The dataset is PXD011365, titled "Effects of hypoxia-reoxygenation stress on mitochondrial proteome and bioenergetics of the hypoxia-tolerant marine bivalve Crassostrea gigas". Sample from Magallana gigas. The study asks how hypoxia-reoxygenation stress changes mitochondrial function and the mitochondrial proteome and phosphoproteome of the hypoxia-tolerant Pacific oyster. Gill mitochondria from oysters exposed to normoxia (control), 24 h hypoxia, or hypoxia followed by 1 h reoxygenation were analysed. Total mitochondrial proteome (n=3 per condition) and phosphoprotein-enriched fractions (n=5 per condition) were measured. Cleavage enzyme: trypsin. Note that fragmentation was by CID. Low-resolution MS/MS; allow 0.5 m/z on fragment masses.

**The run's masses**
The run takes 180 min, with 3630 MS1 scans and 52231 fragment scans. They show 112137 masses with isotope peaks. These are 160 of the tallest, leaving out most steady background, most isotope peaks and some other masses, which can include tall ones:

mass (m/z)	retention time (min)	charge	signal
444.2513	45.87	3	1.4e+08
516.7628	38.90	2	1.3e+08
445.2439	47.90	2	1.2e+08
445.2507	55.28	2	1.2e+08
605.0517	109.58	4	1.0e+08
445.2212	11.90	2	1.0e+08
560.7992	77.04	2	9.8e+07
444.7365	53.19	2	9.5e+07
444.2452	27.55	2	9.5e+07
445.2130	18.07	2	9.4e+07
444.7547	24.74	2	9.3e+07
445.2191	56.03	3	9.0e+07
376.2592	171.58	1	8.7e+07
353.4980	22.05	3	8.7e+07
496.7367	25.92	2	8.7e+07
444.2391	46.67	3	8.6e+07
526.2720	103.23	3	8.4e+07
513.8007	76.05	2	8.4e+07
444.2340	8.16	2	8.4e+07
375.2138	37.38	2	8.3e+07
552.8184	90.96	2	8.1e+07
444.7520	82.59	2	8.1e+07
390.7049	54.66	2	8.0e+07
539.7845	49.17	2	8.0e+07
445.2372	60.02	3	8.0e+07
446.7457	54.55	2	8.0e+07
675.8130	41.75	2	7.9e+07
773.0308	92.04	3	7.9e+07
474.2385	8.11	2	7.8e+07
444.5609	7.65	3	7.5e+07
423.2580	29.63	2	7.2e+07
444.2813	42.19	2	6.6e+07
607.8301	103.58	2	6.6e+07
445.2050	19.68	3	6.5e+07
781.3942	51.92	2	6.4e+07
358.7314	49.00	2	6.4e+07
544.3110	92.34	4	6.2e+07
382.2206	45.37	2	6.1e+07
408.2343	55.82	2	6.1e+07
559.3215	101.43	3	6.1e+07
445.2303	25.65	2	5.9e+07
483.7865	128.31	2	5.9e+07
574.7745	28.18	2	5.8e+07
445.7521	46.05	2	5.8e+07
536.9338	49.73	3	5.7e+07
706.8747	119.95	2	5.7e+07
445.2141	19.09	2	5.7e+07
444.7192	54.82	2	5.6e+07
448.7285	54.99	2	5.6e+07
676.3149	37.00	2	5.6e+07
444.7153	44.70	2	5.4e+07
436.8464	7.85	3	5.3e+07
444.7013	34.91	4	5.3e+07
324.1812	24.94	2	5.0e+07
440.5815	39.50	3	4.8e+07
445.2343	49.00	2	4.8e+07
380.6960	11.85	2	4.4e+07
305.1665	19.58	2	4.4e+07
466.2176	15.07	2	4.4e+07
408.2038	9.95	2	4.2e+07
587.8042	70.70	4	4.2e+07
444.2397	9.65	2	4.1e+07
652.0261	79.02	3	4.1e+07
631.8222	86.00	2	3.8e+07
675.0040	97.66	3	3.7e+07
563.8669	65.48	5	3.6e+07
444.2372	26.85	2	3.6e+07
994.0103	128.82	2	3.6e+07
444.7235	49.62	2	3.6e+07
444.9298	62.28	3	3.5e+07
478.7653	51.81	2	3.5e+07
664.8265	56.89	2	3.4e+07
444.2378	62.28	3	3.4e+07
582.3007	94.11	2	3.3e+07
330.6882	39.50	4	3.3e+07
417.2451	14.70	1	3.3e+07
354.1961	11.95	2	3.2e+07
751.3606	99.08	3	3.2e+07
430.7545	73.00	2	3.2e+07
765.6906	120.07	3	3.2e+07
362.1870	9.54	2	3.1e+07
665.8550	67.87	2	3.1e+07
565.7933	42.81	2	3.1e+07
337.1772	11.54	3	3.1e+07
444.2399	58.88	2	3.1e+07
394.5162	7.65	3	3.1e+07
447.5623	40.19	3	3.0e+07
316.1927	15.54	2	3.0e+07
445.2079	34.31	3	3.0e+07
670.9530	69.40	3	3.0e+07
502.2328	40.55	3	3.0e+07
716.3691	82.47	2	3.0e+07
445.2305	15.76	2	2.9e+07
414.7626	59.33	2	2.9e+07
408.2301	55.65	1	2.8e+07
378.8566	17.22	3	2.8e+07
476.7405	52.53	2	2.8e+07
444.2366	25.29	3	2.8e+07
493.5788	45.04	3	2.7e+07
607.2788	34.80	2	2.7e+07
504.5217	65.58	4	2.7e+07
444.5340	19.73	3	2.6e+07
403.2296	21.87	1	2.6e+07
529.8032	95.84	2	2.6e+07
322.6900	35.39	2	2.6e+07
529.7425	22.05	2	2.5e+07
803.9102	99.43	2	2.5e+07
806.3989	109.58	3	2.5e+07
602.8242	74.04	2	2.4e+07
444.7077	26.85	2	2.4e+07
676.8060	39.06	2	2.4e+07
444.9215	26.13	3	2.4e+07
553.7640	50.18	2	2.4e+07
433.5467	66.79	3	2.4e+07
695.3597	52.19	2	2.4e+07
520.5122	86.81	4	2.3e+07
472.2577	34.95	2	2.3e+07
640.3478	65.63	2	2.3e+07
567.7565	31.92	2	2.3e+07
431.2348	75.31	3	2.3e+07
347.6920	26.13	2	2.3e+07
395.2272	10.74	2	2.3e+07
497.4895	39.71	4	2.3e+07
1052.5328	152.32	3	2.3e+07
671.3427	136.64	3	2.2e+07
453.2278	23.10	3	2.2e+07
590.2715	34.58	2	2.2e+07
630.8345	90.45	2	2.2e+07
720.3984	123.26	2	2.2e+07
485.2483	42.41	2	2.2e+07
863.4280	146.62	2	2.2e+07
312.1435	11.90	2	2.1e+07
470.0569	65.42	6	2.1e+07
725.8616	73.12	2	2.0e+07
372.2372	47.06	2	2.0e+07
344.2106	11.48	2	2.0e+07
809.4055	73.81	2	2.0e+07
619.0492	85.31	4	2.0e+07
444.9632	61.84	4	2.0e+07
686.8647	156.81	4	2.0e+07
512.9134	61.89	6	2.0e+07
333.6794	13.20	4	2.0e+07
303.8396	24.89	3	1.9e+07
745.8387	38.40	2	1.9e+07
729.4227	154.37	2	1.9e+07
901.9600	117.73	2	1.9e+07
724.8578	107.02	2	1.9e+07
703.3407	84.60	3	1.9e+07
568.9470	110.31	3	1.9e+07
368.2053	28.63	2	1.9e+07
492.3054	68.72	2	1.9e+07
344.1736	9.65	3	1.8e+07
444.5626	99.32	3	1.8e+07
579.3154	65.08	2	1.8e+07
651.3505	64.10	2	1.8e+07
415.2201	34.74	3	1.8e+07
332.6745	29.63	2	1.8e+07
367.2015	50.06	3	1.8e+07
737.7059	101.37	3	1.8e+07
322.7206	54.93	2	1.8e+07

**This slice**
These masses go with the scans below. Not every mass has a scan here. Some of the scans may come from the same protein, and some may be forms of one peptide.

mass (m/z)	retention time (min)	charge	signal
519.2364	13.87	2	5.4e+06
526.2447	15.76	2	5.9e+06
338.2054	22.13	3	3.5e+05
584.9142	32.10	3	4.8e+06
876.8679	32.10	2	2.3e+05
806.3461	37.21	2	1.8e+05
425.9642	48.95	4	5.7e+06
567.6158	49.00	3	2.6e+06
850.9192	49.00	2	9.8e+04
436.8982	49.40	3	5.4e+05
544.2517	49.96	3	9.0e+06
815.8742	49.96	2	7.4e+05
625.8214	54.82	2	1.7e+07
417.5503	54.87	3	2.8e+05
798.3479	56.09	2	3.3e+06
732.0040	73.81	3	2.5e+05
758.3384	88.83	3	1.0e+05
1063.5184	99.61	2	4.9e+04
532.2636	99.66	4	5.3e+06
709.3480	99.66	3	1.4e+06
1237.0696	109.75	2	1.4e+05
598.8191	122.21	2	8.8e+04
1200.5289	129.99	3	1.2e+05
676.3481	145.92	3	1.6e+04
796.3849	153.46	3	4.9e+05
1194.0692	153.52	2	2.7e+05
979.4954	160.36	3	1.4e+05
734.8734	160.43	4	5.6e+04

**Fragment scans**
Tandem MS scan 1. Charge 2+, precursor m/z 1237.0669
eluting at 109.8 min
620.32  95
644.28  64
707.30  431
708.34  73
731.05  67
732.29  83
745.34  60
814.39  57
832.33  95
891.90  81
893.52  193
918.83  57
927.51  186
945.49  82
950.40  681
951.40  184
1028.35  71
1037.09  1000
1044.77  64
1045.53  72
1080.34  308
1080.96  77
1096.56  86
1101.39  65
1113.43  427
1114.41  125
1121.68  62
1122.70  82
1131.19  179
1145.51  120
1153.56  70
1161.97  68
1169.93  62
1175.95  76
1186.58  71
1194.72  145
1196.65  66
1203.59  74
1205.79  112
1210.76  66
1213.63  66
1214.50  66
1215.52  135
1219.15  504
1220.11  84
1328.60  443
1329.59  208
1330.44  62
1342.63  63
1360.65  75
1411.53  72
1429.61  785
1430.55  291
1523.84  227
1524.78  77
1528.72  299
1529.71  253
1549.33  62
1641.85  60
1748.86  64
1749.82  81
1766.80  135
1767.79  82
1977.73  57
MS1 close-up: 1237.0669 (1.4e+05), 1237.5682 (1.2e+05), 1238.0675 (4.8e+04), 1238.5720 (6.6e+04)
Peak labels: y5 = 620.32 | y6 +S = 707.30 | y7 +W = 893.52 | y8 +G = 950.40 | y9 +Y = 1113.43 | y11 +SQ = 1328.60 | y12 +T = 1429.61 | y13 +V = 1528.72 | y14 +I = 1641.85 | y17^2 +PC(cam)C(pam) = 1037.09 | y18^2 +S = 1080.34 | y19^2 +T = 1131.19 | b7 = 832.33 | b8 +I = 945.49 | b10 +VT = 1145.51 | b12 +SQ = 1360.65 | b13 +Y = 1523.84 | b15 +GW = 1766.80 | y12-H2O = 1411.53 | b7-H2O = 814.39 | b8-H2O = 927.51 | b11-NH3 = 1215.52 | b12-H2O = 1342.63 | b15-H2O = 1748.86 | b15-NH3 = 1749.82 | y6 M+1 = 708.34 | y8 M+1 = 951.40 | y9 M+1 = 1114.41 | y11 M+1 = 1329.59 | y12 M+1 = 1430.55 | b13 M+1 = 1524.78 | y13 M+1 = 1529.71 | b15 M+1 = 1767.79
Ranking:
1. LVTSPC(cam)C(pam)IVTSQYGWSANMER, probability 75%
2. another sequence or form, probability 25%
Protein: Heat shock protein HSP 90-alpha 1 (CGI_10017621, K1PNQ5, Magallana gigas), if the peptide is right

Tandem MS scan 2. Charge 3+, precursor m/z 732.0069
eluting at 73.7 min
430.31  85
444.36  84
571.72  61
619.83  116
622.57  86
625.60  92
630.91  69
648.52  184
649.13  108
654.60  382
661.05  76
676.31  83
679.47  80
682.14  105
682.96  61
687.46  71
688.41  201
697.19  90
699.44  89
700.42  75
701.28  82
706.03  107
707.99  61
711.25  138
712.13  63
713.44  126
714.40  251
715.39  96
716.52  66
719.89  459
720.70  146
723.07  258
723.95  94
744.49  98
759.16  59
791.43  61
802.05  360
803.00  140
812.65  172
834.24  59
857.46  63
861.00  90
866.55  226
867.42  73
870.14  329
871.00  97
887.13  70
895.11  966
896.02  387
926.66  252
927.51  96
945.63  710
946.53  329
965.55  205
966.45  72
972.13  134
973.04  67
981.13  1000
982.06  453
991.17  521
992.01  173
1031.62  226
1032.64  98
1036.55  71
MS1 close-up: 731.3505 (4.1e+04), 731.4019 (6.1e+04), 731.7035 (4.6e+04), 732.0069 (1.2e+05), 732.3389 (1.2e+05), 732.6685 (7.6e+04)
Peak labels: y10^2 = 571.72 | y11^2 +T = 622.57 | y13^2 +DE = 744.49 | y14^2 +D = 802.05 | y15^2 +E = 866.55 | y16^2 +G = 895.11 | y17^2 +T = 945.63 | y18^2 +A = 981.13 | y18^3 = 654.60 | y19^2 +T = 1031.62 | y6-NH3 = 699.44 | y15-H2O^2 = 857.46 | b13^2 or y19-H2O^3 = 682.14
Ranking:
1. MTATGEDDETPVDDVISNKR at M+1, probability 99%
Protein: Uncharacterized protein (A0A8W8JEM4, Magallana gigas)

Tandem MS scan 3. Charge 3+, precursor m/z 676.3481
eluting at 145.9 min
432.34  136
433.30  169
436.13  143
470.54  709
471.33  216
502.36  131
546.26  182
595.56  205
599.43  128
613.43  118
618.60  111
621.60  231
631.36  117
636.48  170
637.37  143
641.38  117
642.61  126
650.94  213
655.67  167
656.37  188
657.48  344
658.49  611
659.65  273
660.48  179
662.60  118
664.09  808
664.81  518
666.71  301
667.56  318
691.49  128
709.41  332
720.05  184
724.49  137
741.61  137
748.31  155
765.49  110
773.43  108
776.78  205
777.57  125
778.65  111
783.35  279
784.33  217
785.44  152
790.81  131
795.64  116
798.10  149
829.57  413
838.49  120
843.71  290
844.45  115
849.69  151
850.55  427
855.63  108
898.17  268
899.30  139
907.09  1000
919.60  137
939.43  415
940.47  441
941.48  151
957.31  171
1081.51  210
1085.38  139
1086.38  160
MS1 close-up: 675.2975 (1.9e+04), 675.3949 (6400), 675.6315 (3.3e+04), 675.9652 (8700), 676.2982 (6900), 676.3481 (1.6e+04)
Peak labels: y3 +EER = 433.30 | y4 +L = 546.26 | y5 +Y = 709.41 | y6 +E = 838.49 | y7 +T = 939.43 | y7^2 = 470.54 | y10^2 +EDQ = 656.37 | y12^2 +LK = 776.78 | y13^2 +F = 850.55 | y14^2 +L = 907.09 | b10^2 = 595.56 | b12^2 +EY = 741.61 | b13^2 +L = 798.10
Ranking:
1. ITLFLKEDQTEYLEER, probability 99%
Protein: Heat shock protein HSP 90-alpha 1 (CGI_10017621, K1PNQ5, Magallana gigas)

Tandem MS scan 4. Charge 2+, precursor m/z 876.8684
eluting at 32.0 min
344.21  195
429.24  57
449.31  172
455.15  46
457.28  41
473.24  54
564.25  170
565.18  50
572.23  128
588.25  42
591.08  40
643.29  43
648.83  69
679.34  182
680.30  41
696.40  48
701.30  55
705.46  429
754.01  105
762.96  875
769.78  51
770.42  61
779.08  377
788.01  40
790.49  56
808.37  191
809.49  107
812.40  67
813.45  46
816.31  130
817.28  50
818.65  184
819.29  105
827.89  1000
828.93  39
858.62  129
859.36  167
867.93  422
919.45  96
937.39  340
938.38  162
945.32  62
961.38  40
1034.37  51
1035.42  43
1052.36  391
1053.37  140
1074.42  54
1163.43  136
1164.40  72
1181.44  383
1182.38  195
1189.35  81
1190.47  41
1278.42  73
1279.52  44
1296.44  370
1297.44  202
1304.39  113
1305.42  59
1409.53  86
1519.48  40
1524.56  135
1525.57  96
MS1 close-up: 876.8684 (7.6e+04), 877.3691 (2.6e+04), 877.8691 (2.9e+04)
Peak labels: y4 = 449.31 | y5 +D = 564.25 | y6 +D = 679.34 | y7 +E = 808.37 | y8 +E = 937.39 | y9 +D = 1052.36 | y10 +E = 1181.44 | y11 +D = 1296.44 | y11^2 = 648.83 | y12 +L = 1409.53 | y12^2 = 705.46 | y13 +D = 1524.56 | y13^2 = 762.96 | b4 = 457.28 | b5 +D = 572.23 | b6 +E = 701.30 | b7 +D = 816.31 | b8 +E = 945.32 | b9 +E = 1074.42 | b10 +D = 1189.35 | b11 +D = 1304.39 | b13 +SK = 1519.48 | y8-H2O = 919.45 | y9-H2O = 1034.37 | y10-H2O = 1163.43 | y11-H2O = 1278.42 | y13-H2O^2 = 754.01 | a4 = 429.24 | b3 or y3-H2O = 344.21 | p-H2O^2 = 867.93 | y5 M+1 = 565.18 | y6 M+1 = 680.30 | y7 M+1 = 809.49 | b7 M+1 = 817.28 | y8 M+1 = 938.38 | y9 M+1 = 1053.37 | y10 M+1 = 1182.38 | b10 M+1 = 1190.47 | y11 M+1 = 1297.44 | b11 M+1 = 1305.42 | y13 M+1 = 1525.57
Ranking:
1. VEDLDEDEEDDSKSK, probability 99%
Protein: Heat shock protein HSP 90-alpha 1 (CGI_10017621, K1PNQ5, Magallana gigas)

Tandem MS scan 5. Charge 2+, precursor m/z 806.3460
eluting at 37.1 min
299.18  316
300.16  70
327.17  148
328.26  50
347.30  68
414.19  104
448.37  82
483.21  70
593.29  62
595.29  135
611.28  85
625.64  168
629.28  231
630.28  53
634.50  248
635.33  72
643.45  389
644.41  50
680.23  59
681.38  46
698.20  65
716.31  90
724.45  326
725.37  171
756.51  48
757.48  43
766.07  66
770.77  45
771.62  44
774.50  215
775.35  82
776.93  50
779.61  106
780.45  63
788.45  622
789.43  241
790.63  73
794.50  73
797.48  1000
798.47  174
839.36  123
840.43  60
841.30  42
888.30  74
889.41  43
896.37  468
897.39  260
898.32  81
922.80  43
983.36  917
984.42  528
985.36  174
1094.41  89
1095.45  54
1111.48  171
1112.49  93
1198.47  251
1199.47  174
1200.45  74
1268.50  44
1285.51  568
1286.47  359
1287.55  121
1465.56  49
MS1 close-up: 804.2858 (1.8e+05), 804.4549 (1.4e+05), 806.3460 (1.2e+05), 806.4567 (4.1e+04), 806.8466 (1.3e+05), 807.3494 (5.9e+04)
Peak labels: y3 +SLK = 347.30 | y4 +T = 448.37 | y5 +M(ox) = 595.29 | y6 +E = 724.45 | y7 +D = 839.36 | y8 +G = 896.37 | y9 +S = 983.36 | y10 +Q = 1111.48 | y11 +S = 1198.47 | y12 +S = 1285.51 | y12^2 = 643.45 | b2 +YY = 327.17 | b3 +S = 414.19 | b5 +SQ = 629.28 | b6 +S = 716.31 | b8 +GD = 888.30 | b13 = 1465.56 | y10-NH3 = 1094.41 | y12-NH3 = 1268.50 | y12-H2O^2 = 634.50 | b4-H2O = 483.21 | b5-H2O = 611.28 | b6-H2O = 698.20 | a2 = 299.18 | p-H2O^2 = 797.48 | b5 M+1 = 630.28 | y6 M+1 = 725.37 | y7 M+1 = 840.43 | b8 M+1 = 889.41 | y8 M+1 = 897.39 | y9 M+1 = 984.42 | y10-NH3 M+1 = 1095.45 | y10 M+1 = 1112.49 | y11 M+1 = 1199.47 | y12 M+1 = 1286.47
Ranking:
1. YYSSQSGDEM(ox)TSLK, probability 99%
Protein: Heat shock protein HSP 90-alpha 1 (CGI_10017621, K1PNQ5, Magallana gigas)

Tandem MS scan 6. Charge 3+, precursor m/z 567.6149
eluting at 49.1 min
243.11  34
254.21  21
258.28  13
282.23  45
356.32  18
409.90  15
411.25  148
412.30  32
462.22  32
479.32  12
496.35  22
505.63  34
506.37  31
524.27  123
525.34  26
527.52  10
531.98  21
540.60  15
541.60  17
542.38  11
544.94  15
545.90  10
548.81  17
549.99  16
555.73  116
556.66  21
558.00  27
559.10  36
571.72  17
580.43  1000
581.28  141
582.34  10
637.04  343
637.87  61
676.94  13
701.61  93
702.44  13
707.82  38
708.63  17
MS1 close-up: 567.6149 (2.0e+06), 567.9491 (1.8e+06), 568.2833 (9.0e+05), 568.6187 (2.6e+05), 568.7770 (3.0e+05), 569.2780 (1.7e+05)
Peak labels: y8^2 = 531.98 | y9^2 +P = 580.43 | y10^2 +L = 637.04 | y11^2 +E = 701.61 | b3-H2O = 282.23 | b4-H2O = 411.25 | b5-H2O = 524.27 | b4-H2O M+1 = 412.30 | b5-H2O M+1 = 525.34
Ranking:
1. EGLELPEDEEEKKR, probability 90%
Protein: Heat shock protein HSP 90-alpha 1 (CGI_10017621, K1PNQ5, Magallana gigas)

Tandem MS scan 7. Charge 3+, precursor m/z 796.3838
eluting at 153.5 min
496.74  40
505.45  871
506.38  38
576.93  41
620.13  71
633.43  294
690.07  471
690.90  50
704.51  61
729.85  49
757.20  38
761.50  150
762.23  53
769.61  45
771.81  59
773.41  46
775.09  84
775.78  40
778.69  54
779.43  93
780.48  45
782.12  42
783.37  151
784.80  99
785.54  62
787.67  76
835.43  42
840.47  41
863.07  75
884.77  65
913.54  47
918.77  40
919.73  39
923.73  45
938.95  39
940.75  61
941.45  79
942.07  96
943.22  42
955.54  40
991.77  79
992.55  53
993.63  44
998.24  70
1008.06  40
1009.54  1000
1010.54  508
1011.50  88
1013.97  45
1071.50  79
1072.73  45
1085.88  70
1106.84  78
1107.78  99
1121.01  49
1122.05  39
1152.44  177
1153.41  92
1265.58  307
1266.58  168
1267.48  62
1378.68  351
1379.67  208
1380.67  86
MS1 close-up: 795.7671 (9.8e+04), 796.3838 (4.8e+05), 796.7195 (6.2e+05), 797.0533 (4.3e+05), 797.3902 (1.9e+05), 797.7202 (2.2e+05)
Peak labels: y6 = 783.37 | y8 +PE = 1009.54 | y8^2 = 505.45 | b9 = 1152.44 | b9^2 = 576.93 | b10 +L = 1265.58 | b10^2 = 633.43 | b11 +I = 1378.68 | b11^2 = 690.07 | y8 M+1 = 1010.54 | b9 M+1 = 1153.41 | b10 M+1 = 1266.58 | b11 M+1 = 1379.67
Ranking:
1. VFIMD(me)NC(cam)EELIPEYLNFAR, probability 20%
2. VFIMDNC(cam)E(me)ELIPEYLNFAR, probability 20%
3. another sequence or form, probability 60%
Localization is not certain.
Protein: Heat shock protein HSP 90-alpha 1 (CGI_10017621, K1PNQ5, Magallana gigas), if the peptide is right

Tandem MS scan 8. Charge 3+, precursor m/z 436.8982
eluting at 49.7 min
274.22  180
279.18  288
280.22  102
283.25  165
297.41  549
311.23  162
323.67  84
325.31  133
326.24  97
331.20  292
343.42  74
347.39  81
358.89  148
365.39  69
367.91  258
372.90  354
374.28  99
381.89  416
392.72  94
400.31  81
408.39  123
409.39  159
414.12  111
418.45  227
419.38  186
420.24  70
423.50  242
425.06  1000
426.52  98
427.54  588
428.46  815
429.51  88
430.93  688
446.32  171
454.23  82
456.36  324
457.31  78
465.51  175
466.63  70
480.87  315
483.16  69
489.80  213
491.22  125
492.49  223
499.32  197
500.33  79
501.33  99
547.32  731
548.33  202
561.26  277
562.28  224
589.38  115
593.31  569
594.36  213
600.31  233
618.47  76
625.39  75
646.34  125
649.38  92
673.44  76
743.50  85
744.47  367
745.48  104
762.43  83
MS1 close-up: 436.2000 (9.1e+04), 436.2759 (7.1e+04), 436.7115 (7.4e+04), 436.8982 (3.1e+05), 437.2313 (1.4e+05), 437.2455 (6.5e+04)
Peak labels: y3 +PSK = 331.20 | y4 +D = 446.32 | y5 +T = 547.32 | y5^2 = 274.22 | y7^2 +SL = 374.28 | b5 = 649.38 | b5^2 = 325.31 | b6 +L = 762.43 | b6^2 = 381.89 | b8^2 +TD = 489.80 | y7-H2O^2 = 365.39 | b6-H2O^2 = 372.90 | b8-H2O^2 = 480.87 | p-H2O^3 = 430.93 | y5 M+1 = 548.33
Ranking:
1. IRYESLTDPSK, probability 50%
2. another sequence or form, probability 50%
Protein: Heat shock protein HSP 90-alpha 1 (CGI_10017621, K1PNQ5, Magallana gigas), if the peptide is right

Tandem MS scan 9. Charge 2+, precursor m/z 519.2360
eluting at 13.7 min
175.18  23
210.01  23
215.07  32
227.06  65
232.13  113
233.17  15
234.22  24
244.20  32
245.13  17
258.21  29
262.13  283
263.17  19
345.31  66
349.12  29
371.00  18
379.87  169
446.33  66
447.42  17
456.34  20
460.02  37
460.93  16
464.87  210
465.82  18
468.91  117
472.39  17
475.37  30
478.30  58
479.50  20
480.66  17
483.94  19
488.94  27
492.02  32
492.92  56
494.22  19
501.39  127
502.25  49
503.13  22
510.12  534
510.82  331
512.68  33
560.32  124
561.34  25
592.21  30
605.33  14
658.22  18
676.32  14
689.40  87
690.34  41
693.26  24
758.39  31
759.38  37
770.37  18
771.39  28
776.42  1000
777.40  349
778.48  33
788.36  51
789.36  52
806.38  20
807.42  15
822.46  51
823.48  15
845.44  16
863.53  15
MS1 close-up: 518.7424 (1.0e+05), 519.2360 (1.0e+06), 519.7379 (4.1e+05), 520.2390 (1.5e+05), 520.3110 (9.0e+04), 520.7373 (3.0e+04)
Peak labels: y1 +R = 175.18 | y2 +G = 232.13 | y3 +I = 345.31 | y4 +T = 446.33 | y5 +N = 560.32 | y6 +E = 689.40 | y7 +S = 776.42 | y8^2 +C(cam) = 468.91 | b2 +TC(cam) = 262.13 | b3 +S = 349.12 | b4 +E = 478.30 | b5 +N = 592.21 | b6 +T = 693.26 | b7 +I = 806.38 | y7-H2O = 758.39 | y7-NH3 = 759.38 | y7-H2O^2 = 379.87 | b2-H2O = 244.20 | b7-H2O = 788.36 | b7-NH3 = 789.36 | a2 = 234.22 | p-H2O^2 = 510.12 | y4 M+1 = 447.42 | b4 M+1 = 479.50 | y5 M+1 = 561.34 | y6 M+1 = 690.34 | y7 M+1 = 777.40
Ranking:
1. TC(cam)SENTIGR, probability 99%
Protein: Heat shock protein HSP 90-alpha 1 (CGI_10017621, K1PNQ5, Magallana gigas)

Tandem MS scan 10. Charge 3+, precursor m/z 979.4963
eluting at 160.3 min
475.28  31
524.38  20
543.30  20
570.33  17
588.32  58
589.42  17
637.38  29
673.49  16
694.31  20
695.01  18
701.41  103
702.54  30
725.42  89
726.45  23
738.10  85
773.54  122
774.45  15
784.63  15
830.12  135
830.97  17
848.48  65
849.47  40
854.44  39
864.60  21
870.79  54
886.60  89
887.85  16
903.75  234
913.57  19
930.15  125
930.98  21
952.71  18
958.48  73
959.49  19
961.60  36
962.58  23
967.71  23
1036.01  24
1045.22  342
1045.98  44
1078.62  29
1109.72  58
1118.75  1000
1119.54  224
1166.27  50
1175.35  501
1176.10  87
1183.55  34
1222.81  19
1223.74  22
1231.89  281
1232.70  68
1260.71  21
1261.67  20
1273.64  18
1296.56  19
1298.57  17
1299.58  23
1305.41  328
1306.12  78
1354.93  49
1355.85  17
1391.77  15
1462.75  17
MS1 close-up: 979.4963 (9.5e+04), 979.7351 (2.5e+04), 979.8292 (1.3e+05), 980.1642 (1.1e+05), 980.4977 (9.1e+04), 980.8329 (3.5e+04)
Peak labels: y7 = 725.42 | y8 +E = 854.44 | y11 +SLE = 1183.55 | y13^2 +GF = 694.31 | y14^2 +S = 738.10 | y15^2 +A = 773.54 | y16^2 +L = 830.12 | y17^2 +L = 886.60 | y18^2 +S = 930.15 | y20^2 +ET = 1045.22 | y21^2 +F = 1118.75 | y22^2 +L = 1175.35 | y23^2 +L = 1231.89 | y24^2 +M(ox) = 1305.41 | y25^2 +V = 1354.93 | y25^3 = 903.75 | b4 = 475.28 | b5 +L = 588.32 | b6 +L = 701.41 | b7 +F = 848.48 | y20-H2O^2 = 1036.01 | y21-H2O^2 = 1109.72 | b11-H2O = 1260.71 | b5 M+1 = 589.42 | b6 M+1 = 702.54 | y7 M+1 = 726.45 | b7 M+1 = 849.47 | b11-H2O M+1 = 1261.67
Ranking:
1. DLVM(ox)LLFETSLLASGFSLEEPGTHASR, probability 99%
Protein: Heat shock protein HSP 90-alpha 1 (CGI_10017621, K1PNQ5, Magallana gigas)

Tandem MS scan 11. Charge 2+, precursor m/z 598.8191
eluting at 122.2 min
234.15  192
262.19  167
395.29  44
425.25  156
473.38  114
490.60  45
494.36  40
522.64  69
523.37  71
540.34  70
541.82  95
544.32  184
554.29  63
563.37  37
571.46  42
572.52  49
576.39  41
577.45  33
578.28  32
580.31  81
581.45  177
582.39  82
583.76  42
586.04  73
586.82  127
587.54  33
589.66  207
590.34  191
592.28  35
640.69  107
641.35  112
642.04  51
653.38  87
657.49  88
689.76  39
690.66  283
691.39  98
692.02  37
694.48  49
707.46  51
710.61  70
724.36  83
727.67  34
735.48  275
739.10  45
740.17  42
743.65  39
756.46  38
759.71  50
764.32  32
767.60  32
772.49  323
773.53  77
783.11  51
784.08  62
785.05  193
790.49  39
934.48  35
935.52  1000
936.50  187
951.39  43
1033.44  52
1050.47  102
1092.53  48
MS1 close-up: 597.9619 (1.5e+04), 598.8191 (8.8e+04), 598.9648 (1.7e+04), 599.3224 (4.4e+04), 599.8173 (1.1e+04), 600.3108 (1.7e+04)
Peak labels: y4 = 473.38 | y5 +A = 544.32 | y6 +I = 657.49 | y7 +D = 772.49 | y8 +Y = 935.52 | y9^2 +F = 541.82 | b2 +NF = 262.19 | b3 +Y = 425.25 | b4 +D = 540.34 | b5 +I = 653.38 | b6 +A = 724.36 | b8 +NL = 951.39 | b9 +V = 1050.47 | b4-NH3 = 523.37 | b8-NH3 = 934.48 | a2 = 234.15 | p-H2O^2 = 589.66 | y7 M+1 = 773.53 | y8 M+1 = 936.50
Ranking:
1. NFYDIANLVK, probability 99%
Protein: Peroxisomal membrane protein 11B (CGI_10013395, K1Q1M9, Magallana gigas)

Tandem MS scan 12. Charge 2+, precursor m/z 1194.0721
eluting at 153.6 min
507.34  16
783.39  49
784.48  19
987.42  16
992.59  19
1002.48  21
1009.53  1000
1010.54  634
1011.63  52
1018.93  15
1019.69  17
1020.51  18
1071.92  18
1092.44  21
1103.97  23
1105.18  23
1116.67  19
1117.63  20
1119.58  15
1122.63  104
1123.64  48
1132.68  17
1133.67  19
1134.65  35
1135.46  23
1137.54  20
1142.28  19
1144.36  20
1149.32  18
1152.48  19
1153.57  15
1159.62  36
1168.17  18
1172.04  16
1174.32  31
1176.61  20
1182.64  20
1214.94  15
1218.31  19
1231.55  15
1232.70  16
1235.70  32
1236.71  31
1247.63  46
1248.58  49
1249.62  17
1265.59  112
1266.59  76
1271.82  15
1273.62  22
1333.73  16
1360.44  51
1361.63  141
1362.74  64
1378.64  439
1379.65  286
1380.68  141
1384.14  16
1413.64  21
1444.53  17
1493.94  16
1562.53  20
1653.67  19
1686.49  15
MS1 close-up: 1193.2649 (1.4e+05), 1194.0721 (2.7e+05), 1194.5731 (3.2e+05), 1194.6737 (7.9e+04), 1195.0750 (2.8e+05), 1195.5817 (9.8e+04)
Peak labels: nothing assigned
Ranking: no reliable match

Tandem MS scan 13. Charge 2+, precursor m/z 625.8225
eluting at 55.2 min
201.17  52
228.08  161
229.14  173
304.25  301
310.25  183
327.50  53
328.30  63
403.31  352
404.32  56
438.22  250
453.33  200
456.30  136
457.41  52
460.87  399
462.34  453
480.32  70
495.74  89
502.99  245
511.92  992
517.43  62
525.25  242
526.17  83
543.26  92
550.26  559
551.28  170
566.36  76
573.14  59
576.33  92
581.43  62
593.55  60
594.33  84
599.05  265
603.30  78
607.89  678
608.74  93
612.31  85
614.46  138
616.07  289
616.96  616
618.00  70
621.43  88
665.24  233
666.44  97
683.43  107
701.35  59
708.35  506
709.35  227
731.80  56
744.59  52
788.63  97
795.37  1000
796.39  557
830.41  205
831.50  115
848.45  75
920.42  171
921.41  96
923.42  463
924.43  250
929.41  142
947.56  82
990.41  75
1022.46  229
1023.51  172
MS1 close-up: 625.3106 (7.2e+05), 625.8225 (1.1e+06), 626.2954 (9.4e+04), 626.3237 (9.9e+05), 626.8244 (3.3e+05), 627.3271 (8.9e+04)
Peak labels: y2 +ER = 304.25 | y3 +V = 403.31 | y4 +F = 550.26 | y5 +A = 621.43 | y6 +S = 708.35 | y7 +S = 795.37 | y8 +Q = 923.42 | y8^2 = 462.34 | y9 +V = 1022.46 | y9^2 = 511.92 | b2 +EV = 229.14 | b3 +V = 328.30 | b4 +Q = 456.30 | b5 +S = 543.26 | b7 +SA = 701.35 | b8 +F = 848.45 | b9 +V = 947.56 | y5-H2O = 603.30 | b3-H2O = 310.25 | b4-H2O = 438.22 | b5-H2O = 525.25 | b6-H2O = 612.31 | b8-H2O = 830.41 | b9-H2O = 929.41 | a2 = 201.17 | p-H2O^2 = 616.96 | y3 M+1 = 404.32 | b4 M+1 = 457.41 | b5-H2O M+1 = 526.17 | y4 M+1 = 551.28 | y6 M+1 = 709.35 | y7 M+1 = 796.39 | b8-H2O M+1 = 831.50 | y8 M+1 = 924.43 | y9 M+1 = 1023.51
Ranking:
1. EVVQSSAFVER, probability 99%
Protein: Heat shock protein HSP 90-alpha 1 (CGI_10017621, K1PNQ5, Magallana gigas)

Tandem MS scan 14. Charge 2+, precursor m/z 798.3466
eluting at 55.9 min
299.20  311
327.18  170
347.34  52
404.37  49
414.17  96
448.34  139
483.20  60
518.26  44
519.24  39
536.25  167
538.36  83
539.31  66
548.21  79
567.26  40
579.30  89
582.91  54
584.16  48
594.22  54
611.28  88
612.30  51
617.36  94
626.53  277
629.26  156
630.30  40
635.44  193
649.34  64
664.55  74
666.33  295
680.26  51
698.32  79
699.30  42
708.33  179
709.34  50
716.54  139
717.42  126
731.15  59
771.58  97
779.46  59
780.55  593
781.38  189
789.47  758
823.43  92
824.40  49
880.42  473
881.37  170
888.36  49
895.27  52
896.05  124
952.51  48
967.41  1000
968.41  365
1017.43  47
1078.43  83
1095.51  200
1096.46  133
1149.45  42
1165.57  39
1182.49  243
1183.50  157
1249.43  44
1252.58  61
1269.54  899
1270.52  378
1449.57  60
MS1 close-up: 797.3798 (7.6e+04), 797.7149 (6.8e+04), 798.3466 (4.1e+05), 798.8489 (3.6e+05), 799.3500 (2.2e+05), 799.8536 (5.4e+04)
Compared with scan 5, the neutral mass is about 16.00 Da lighter. Recurring here: scan 5's b2, b3, b5, b8, y3 and y4. Shifted by that mass: that scan's b13 to 1449.57, y5 to 579.30, y6 to 708.33, y7 to 823.43, y8 to 880.42.
Peak labels: y3 +SLK = 347.34 | y4 +T = 448.34 | y5 +M = 579.30 | y6 +E = 708.33 | y7 +D = 823.43 | y8 +G = 880.42 | y9 +S = 967.41 | y10 +Q = 1095.51 | y10^2 = 548.21 | y11 +S = 1182.49 | y12 +S = 1269.54 | y12^2 = 635.44 | b2 +YY = 327.18 | b3 +S = 414.17 | b5 +SQ = 629.26 | b8 +SGD = 888.36 | b9 +E = 1017.43 | b11 +MT = 1249.43 | b13 +SL = 1449.57 | y10-NH3 = 1078.43 | y11-NH3 = 1165.57 | y11-H2O^2 = 582.91 | y12-NH3 = 1252.58 | y12-H2O^2 = 626.53 | b4-H2O = 483.20 | b5-H2O = 611.28 | b6-H2O = 698.32 | a2 = 299.20 | p-H2O^2 = 789.47 | b5 M+1 = 630.30 | y6 M+1 = 709.34 | y7 M+1 = 824.40 | y8 M+1 = 881.37 | y9 M+1 = 968.41 | y10 M+1 = 1096.46 | y11 M+1 = 1183.50 | y12 M+1 = 1270.52
Ranking:
1. YYSSQSGDEMTSLK, probability 99%
Protein: Heat shock protein HSP 90-alpha 1 (CGI_10017621, K1PNQ5, Magallana gigas)

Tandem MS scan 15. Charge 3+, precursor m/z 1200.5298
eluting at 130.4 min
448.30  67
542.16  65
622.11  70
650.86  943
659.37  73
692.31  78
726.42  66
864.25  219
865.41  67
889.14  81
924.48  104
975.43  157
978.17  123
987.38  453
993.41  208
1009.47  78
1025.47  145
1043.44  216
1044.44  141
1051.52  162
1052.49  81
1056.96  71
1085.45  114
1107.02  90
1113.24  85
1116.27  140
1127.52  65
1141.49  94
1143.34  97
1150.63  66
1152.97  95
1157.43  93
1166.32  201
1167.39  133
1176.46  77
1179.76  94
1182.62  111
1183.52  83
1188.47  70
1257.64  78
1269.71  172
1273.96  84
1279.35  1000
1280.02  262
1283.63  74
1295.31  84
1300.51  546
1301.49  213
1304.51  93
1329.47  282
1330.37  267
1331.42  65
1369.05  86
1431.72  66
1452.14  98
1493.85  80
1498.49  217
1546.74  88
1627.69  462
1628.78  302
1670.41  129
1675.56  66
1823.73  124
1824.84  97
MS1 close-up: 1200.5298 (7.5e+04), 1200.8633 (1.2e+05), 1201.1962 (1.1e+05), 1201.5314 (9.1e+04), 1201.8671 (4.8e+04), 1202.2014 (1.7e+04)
Peak labels: y4 = 448.30 | y6 +ED = 692.31 | y8 +GD = 864.25 | y9 +E = 993.41 | y12 +PPL = 1300.51 | y12^2 = 650.86 | y13 +M = 1431.72 | y14 +D = 1546.74 | y15 +E = 1675.56 | y16^2 +T = 889.14 | y18^2 +PV = 987.38 | y19^2 +E = 1051.52 | y21^2 +TQ = 1166.32 | y23^2 +PE = 1279.35 | y24^2 +T = 1329.47 | b10 = 1043.44 | b12 +PE = 1269.71 | b14 +TQ = 1498.49 | b15 +E = 1627.69 | b17 +PV = 1823.73 | b20^2 +TED = 1085.45 | b21^2 +M = 1150.63 | b24^2 +PPL = 1304.51 | b25^2 +E = 1369.05 | y9-H2O = 975.43 | y12-NH3 = 1283.63 | b9-H2O = 924.48 | b10-H2O = 1025.47 | b21-H2O^2 = 1141.49 | b24-H2O^2 = 1295.31 | y8 M+1 = 865.41 | b10 M+1 = 1044.44 | y12 M+1 = 1301.49 | b15 M+1 = 1628.78 | b17 M+1 = 1824.84
Ranking:
1. LGLGIDEDETPETQEPVTEDMPPLEGDEDDASR, probability 90%
Protein: Heat shock protein HSP 90-alpha 1 (CGI_10017621, K1PNQ5, Magallana gigas)

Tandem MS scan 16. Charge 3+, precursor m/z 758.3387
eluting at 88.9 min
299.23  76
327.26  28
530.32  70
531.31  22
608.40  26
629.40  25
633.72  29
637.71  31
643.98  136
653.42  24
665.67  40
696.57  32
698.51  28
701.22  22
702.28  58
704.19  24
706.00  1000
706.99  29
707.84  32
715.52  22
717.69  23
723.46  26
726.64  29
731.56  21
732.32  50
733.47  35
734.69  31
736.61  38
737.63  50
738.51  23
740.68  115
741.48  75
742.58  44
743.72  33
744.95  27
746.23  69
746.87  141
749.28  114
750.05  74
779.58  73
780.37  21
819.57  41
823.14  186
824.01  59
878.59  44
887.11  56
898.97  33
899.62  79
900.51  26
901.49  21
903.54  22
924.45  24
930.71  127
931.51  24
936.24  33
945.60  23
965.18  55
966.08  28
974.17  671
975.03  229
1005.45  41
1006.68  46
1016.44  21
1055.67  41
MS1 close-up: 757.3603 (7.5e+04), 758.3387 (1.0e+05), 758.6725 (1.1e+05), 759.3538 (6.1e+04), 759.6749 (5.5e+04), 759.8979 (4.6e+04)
Peak labels: y14^2 = 823.14 | y16^2 +SQ = 930.71 | y17^2 +S = 974.17 | b2 +YY = 327.26 | a2 = 299.23 | y17-H2O^3 or y17-NH3^3 = 643.98
Ranking:
1. YYSSQSGDEMTSLKD(cam)YVSR, probability 25%
2. YYSSQSGDEM(cam)TSLKDYVSR, probability 20%
3. YYSSQSGD(cam)EMTSLKDYVSR, probability 15%
4. YYSSQSGDEMTSLK(cam)DYVSR, probability 10%
5. another sequence or form, probability 30%
Localization is not certain.
Protein: Heat shock protein HSP 90-alpha 1 (CGI_10017621, K1PNQ5, Magallana gigas), if the peptide is right

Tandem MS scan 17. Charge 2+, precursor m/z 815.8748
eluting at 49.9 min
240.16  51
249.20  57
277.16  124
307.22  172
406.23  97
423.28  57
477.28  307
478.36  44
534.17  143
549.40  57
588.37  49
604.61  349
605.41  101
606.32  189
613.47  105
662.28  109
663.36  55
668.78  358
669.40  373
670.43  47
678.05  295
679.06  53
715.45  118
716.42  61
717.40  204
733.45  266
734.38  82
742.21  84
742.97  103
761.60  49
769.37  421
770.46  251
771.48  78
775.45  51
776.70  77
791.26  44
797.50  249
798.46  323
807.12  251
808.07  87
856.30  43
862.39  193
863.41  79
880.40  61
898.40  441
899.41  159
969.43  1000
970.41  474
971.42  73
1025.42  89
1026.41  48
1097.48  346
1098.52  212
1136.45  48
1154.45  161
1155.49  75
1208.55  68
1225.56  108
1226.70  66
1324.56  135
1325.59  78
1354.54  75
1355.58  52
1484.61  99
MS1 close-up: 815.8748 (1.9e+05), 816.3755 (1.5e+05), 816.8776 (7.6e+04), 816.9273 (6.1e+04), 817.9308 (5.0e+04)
Peak labels: y2 +C(cam)K = 307.22 | y4 +GL = 477.28 | y5 +E = 606.32 | y6 +Y = 769.37 | y7 +E = 898.40 | y8 +A = 969.43 | y9 +K = 1097.48 | y9^2 = 549.40 | y10 +Q = 1225.56 | y10^2 = 613.47 | y11 +E = 1354.54 | y11^2 = 678.05 | b2 +FE = 277.16 | b3 +E = 406.23 | b4 +Q = 534.17 | b5 +K = 662.28 | b7 +AE = 862.39 | b8 +Y = 1025.42 | b9 +E = 1154.45 | b11 +GL = 1324.56 | b12 +C(cam) = 1484.61 | y5-H2O = 588.37 | y7-H2O = 880.40 | y10-NH3 = 1208.55 | y11-H2O^2 = 668.78 | b6-H2O = 715.45 | b9-H2O = 1136.45 | a2 = 249.20 | b6 or y12-H2O^2 = 733.45 | p-H2O^2 = 807.12 | y4 M+1 = 478.36 | b5 M+1 = 663.36 | y6 M+1 = 770.46 | b7 M+1 = 863.41 | y7 M+1 = 899.41 | y8 M+1 = 970.41 | b8 M+1 = 1026.41 | y9 M+1 = 1098.52 | b9 M+1 = 1155.49 | y10 M+1 = 1226.70 | b11 M+1 = 1325.59 | y11 M+1 = 1355.58
Ranking:
1. FEEQKAEYEGLC(cam)K, probability 99%
Protein: Heat shock protein HSP 90-alpha 1 (CGI_10017621, K1PNQ5, Magallana gigas)

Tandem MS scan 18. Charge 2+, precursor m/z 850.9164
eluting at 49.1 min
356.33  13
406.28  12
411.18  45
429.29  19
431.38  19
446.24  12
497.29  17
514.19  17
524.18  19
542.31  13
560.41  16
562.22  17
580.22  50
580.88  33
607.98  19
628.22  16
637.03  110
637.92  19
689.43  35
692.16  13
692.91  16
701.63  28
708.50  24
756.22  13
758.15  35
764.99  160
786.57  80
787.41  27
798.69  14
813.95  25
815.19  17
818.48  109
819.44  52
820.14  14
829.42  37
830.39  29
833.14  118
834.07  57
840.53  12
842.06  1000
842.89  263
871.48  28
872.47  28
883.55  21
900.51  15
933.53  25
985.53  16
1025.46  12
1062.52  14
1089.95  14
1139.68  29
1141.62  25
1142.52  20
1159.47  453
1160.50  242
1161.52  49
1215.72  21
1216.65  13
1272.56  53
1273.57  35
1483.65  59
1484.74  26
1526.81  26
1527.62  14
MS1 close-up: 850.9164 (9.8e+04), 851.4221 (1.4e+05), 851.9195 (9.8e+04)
The same neutral mass as scan 6, in a different charge state and at about the same time. Recurring here: that scan's y9^2, y10^2 and y11^2.
Peak labels: y5 = 689.43 | y6 +E = 818.48 | y7 +D = 933.53 | y9 +PE = 1159.47 | y9^2 = 580.22 | y10 +L = 1272.56 | y10^2 = 637.03 | y11^2 +E = 701.63 | y12^2 +L = 758.15 | y13^2 +G = 786.57 | b8 = 883.55 | b13 = 1526.81 | b4-H2O = 411.18 | p-H2O^2 = 842.06 | y6 M+1 = 819.44 | y9 M+1 = 1160.50 | y10 M+1 = 1273.57 | b13 M+1 = 1527.62
Ranking:
1. EGLELPEDEEEKKR, probability 99%
Protein: Heat shock protein HSP 90-alpha 1 (CGI_10017621, K1PNQ5, Magallana gigas)

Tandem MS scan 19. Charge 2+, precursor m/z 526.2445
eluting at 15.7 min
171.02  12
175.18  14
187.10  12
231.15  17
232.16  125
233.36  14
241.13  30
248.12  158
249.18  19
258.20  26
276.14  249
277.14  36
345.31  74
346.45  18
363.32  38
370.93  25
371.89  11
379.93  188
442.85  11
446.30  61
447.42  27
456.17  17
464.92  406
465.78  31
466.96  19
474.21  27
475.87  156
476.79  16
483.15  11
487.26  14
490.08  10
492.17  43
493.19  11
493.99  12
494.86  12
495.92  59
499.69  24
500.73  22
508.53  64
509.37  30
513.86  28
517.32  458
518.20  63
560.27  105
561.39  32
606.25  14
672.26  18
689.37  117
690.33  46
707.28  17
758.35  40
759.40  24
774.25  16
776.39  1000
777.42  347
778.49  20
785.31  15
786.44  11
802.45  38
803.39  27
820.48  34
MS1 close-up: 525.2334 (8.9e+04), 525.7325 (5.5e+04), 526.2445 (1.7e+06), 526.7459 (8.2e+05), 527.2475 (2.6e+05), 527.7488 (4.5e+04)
Against scan 9, this peptide measures about 14.02 Da heavier. Shared peaks include scan 9's y2, y4, y5, y6 and y7. Shifted by that mass, divided by the ion's charge: that scan's b2 to 276.14, b4 to 492.17, b7 to 820.48, y8^2 to 475.87.
Peak labels: y2 +GR = 232.16 | y4 +TI = 446.30 | y5 +N = 560.27 | y6 +E = 689.37 | y7 +S = 776.39 | y8^2 +C(pam) = 475.87 | b2 +TC(pam) = 276.14 | b4 +SE = 492.17 | b7 +NTI = 820.48 | y7-H2O = 758.35 | y7-H2O^2 = 379.93 | b2-H2O = 258.20 | b4-H2O = 474.21 | b7-H2O = 802.45 | a2 = 248.12 | p-H2O^2 = 517.32 | b4 M+1 = 493.19 | y5 M+1 = 561.39 | y7 M+1 = 777.42
Ranking:
1. TC(pam)SENTIGR, probability 90%
Protein: Heat shock protein HSP 90-alpha 1 (CGI_10017621, K1PNQ5, Magallana gigas)

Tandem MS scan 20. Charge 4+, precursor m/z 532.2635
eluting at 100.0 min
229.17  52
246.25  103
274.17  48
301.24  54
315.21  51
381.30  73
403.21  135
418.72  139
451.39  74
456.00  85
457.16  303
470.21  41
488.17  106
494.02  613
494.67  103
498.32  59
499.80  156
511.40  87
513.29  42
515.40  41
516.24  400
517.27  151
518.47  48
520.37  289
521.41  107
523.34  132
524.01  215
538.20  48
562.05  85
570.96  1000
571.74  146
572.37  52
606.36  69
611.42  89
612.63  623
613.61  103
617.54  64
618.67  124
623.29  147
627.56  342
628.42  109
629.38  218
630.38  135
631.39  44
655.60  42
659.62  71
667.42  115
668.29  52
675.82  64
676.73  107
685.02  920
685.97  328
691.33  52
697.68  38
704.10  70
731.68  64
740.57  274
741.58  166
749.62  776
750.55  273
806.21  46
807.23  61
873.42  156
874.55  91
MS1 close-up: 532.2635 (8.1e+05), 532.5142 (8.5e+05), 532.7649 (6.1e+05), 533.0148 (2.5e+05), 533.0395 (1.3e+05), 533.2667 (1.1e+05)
Peak labels: y5 = 667.42 | y7^2 +DK = 456.00 | y8^2 +E = 520.37 | y9^2 +T = 570.96 | y10^2 +L = 627.56 | y10^3 = 418.72 | y11^2 +D = 685.02 | y11^3 = 457.16 | y12^2 +E = 749.62 | y13^2 +I = 806.21 | b2 +C(cam)I = 274.17 | b3 +E = 403.21 | b4 +L = 516.24 | b5 +I = 629.38 | b7 +ED = 873.42 | b8^2 +L = 494.02 | b4-H2O = 498.32 | b5-H2O = 611.42 | a2 = 246.25 | b4 M+1 = 517.27 | y5 M+1 = 668.29 | b7 M+1 = 874.55
Ranking:
1. C(cam)IELIEDLTEDKDNYKK, probability 99%
Protein: Heat shock protein HSP 90-alpha 1 (CGI_10017621, K1PNQ5, Magallana gigas)

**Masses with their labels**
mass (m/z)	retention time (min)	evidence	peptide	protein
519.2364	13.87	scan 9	TC(cam)SENTIGR	Heat shock protein HSP 90-alpha 1 (K1PNQ5)
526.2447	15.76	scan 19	TC(pam)SENTIGR	Heat shock protein HSP 90-alpha 1 (K1PNQ5)
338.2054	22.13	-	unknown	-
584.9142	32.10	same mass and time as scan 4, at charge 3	VEDLDEDEEDDSKSK	Heat shock protein HSP 90-alpha 1 (K1PNQ5)
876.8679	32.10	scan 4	VEDLDEDEEDDSKSK	Heat shock protein HSP 90-alpha 1 (K1PNQ5)
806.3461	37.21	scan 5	YYSSQSGDEM(ox)TSLK	Heat shock protein HSP 90-alpha 1 (K1PNQ5)
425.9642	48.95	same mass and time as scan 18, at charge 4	EGLELPEDEEEKKR	Heat shock protein HSP 90-alpha 1 (K1PNQ5)
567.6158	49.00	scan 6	EGLELPEDEEEKKR	Heat shock protein HSP 90-alpha 1 (K1PNQ5)
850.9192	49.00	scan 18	EGLELPEDEEEKKR	Heat shock protein HSP 90-alpha 1 (K1PNQ5)
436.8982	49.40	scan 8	IRYESLTDPSK (only a guess)	Heat shock protein HSP 90-alpha 1 (K1PNQ5), if the peptide is right
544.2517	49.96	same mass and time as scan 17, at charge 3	FEEQKAEYEGLC(cam)K	Heat shock protein HSP 90-alpha 1 (K1PNQ5)
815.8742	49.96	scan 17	FEEQKAEYEGLC(cam)K	Heat shock protein HSP 90-alpha 1 (K1PNQ5)
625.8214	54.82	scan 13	EVVQSSAFVER	Heat shock protein HSP 90-alpha 1 (K1PNQ5)
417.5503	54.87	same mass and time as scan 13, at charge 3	EVVQSSAFVER	Heat shock protein HSP 90-alpha 1 (K1PNQ5)
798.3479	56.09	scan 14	YYSSQSGDEMTSLK	Heat shock protein HSP 90-alpha 1 (K1PNQ5)
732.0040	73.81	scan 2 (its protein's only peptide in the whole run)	MTATGEDDETPVDDVISNKR at M+1	Uncharacterized protein (A0A8W8JEM4) (rests on one peptide)
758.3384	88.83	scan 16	YYSSQSGDEMTSLKD(cam)YVSR (only a guess)	Heat shock protein HSP 90-alpha 1 (K1PNQ5), if the peptide is right
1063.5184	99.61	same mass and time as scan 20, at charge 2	C(cam)IELIEDLTEDKDNYKK	Heat shock protein HSP 90-alpha 1 (K1PNQ5)
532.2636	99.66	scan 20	C(cam)IELIEDLTEDKDNYKK	Heat shock protein HSP 90-alpha 1 (K1PNQ5)
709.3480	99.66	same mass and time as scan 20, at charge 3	C(cam)IELIEDLTEDKDNYKK	Heat shock protein HSP 90-alpha 1 (K1PNQ5)
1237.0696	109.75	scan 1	LVTSPC(cam)C(pam)IVTSQYGWSANMER (uncertain)	Heat shock protein HSP 90-alpha 1 (K1PNQ5), if the peptide is right
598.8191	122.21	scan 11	NFYDIANLVK	Peroxisomal membrane protein 11B (K1Q1M9)
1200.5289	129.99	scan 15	LGLGIDEDETPETQEPVTEDMPPLEGDEDDASR	Heat shock protein HSP 90-alpha 1 (K1PNQ5)
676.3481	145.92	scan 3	ITLFLKEDQTEYLEER	Heat shock protein HSP 90-alpha 1 (K1PNQ5)
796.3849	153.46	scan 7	VFIMD(me)NC(cam)EELIPEYLNFAR (only a guess)	Heat shock protein HSP 90-alpha 1 (K1PNQ5), if the peptide is right
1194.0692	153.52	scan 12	unknown	-
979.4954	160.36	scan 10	DLVM(ox)LLFETSLLASGFSLEEPGTHASR	Heat shock protein HSP 90-alpha 1 (K1PNQ5)
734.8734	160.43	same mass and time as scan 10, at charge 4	DLVM(ox)LLFETSLLASGFSLEEPGTHASR	Heat shock protein HSP 90-alpha 1 (K1PNQ5)

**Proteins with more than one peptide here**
- Scans 3, 4, 5, 6, 9, 10, 13, 14, 15, 17, 18, 19 and 20: 10 peptides of Heat shock protein HSP 90-alpha 1 (CGI_10017621, K1PNQ5, Magallana gigas). These scans cover residues 169-177, 181-196, 250-264, 411-427, 456-469, 491-501, 538-564, 652-678 and 685-717 of its 722 residues. Scans 1, 7, 8 and 16 may belong here too.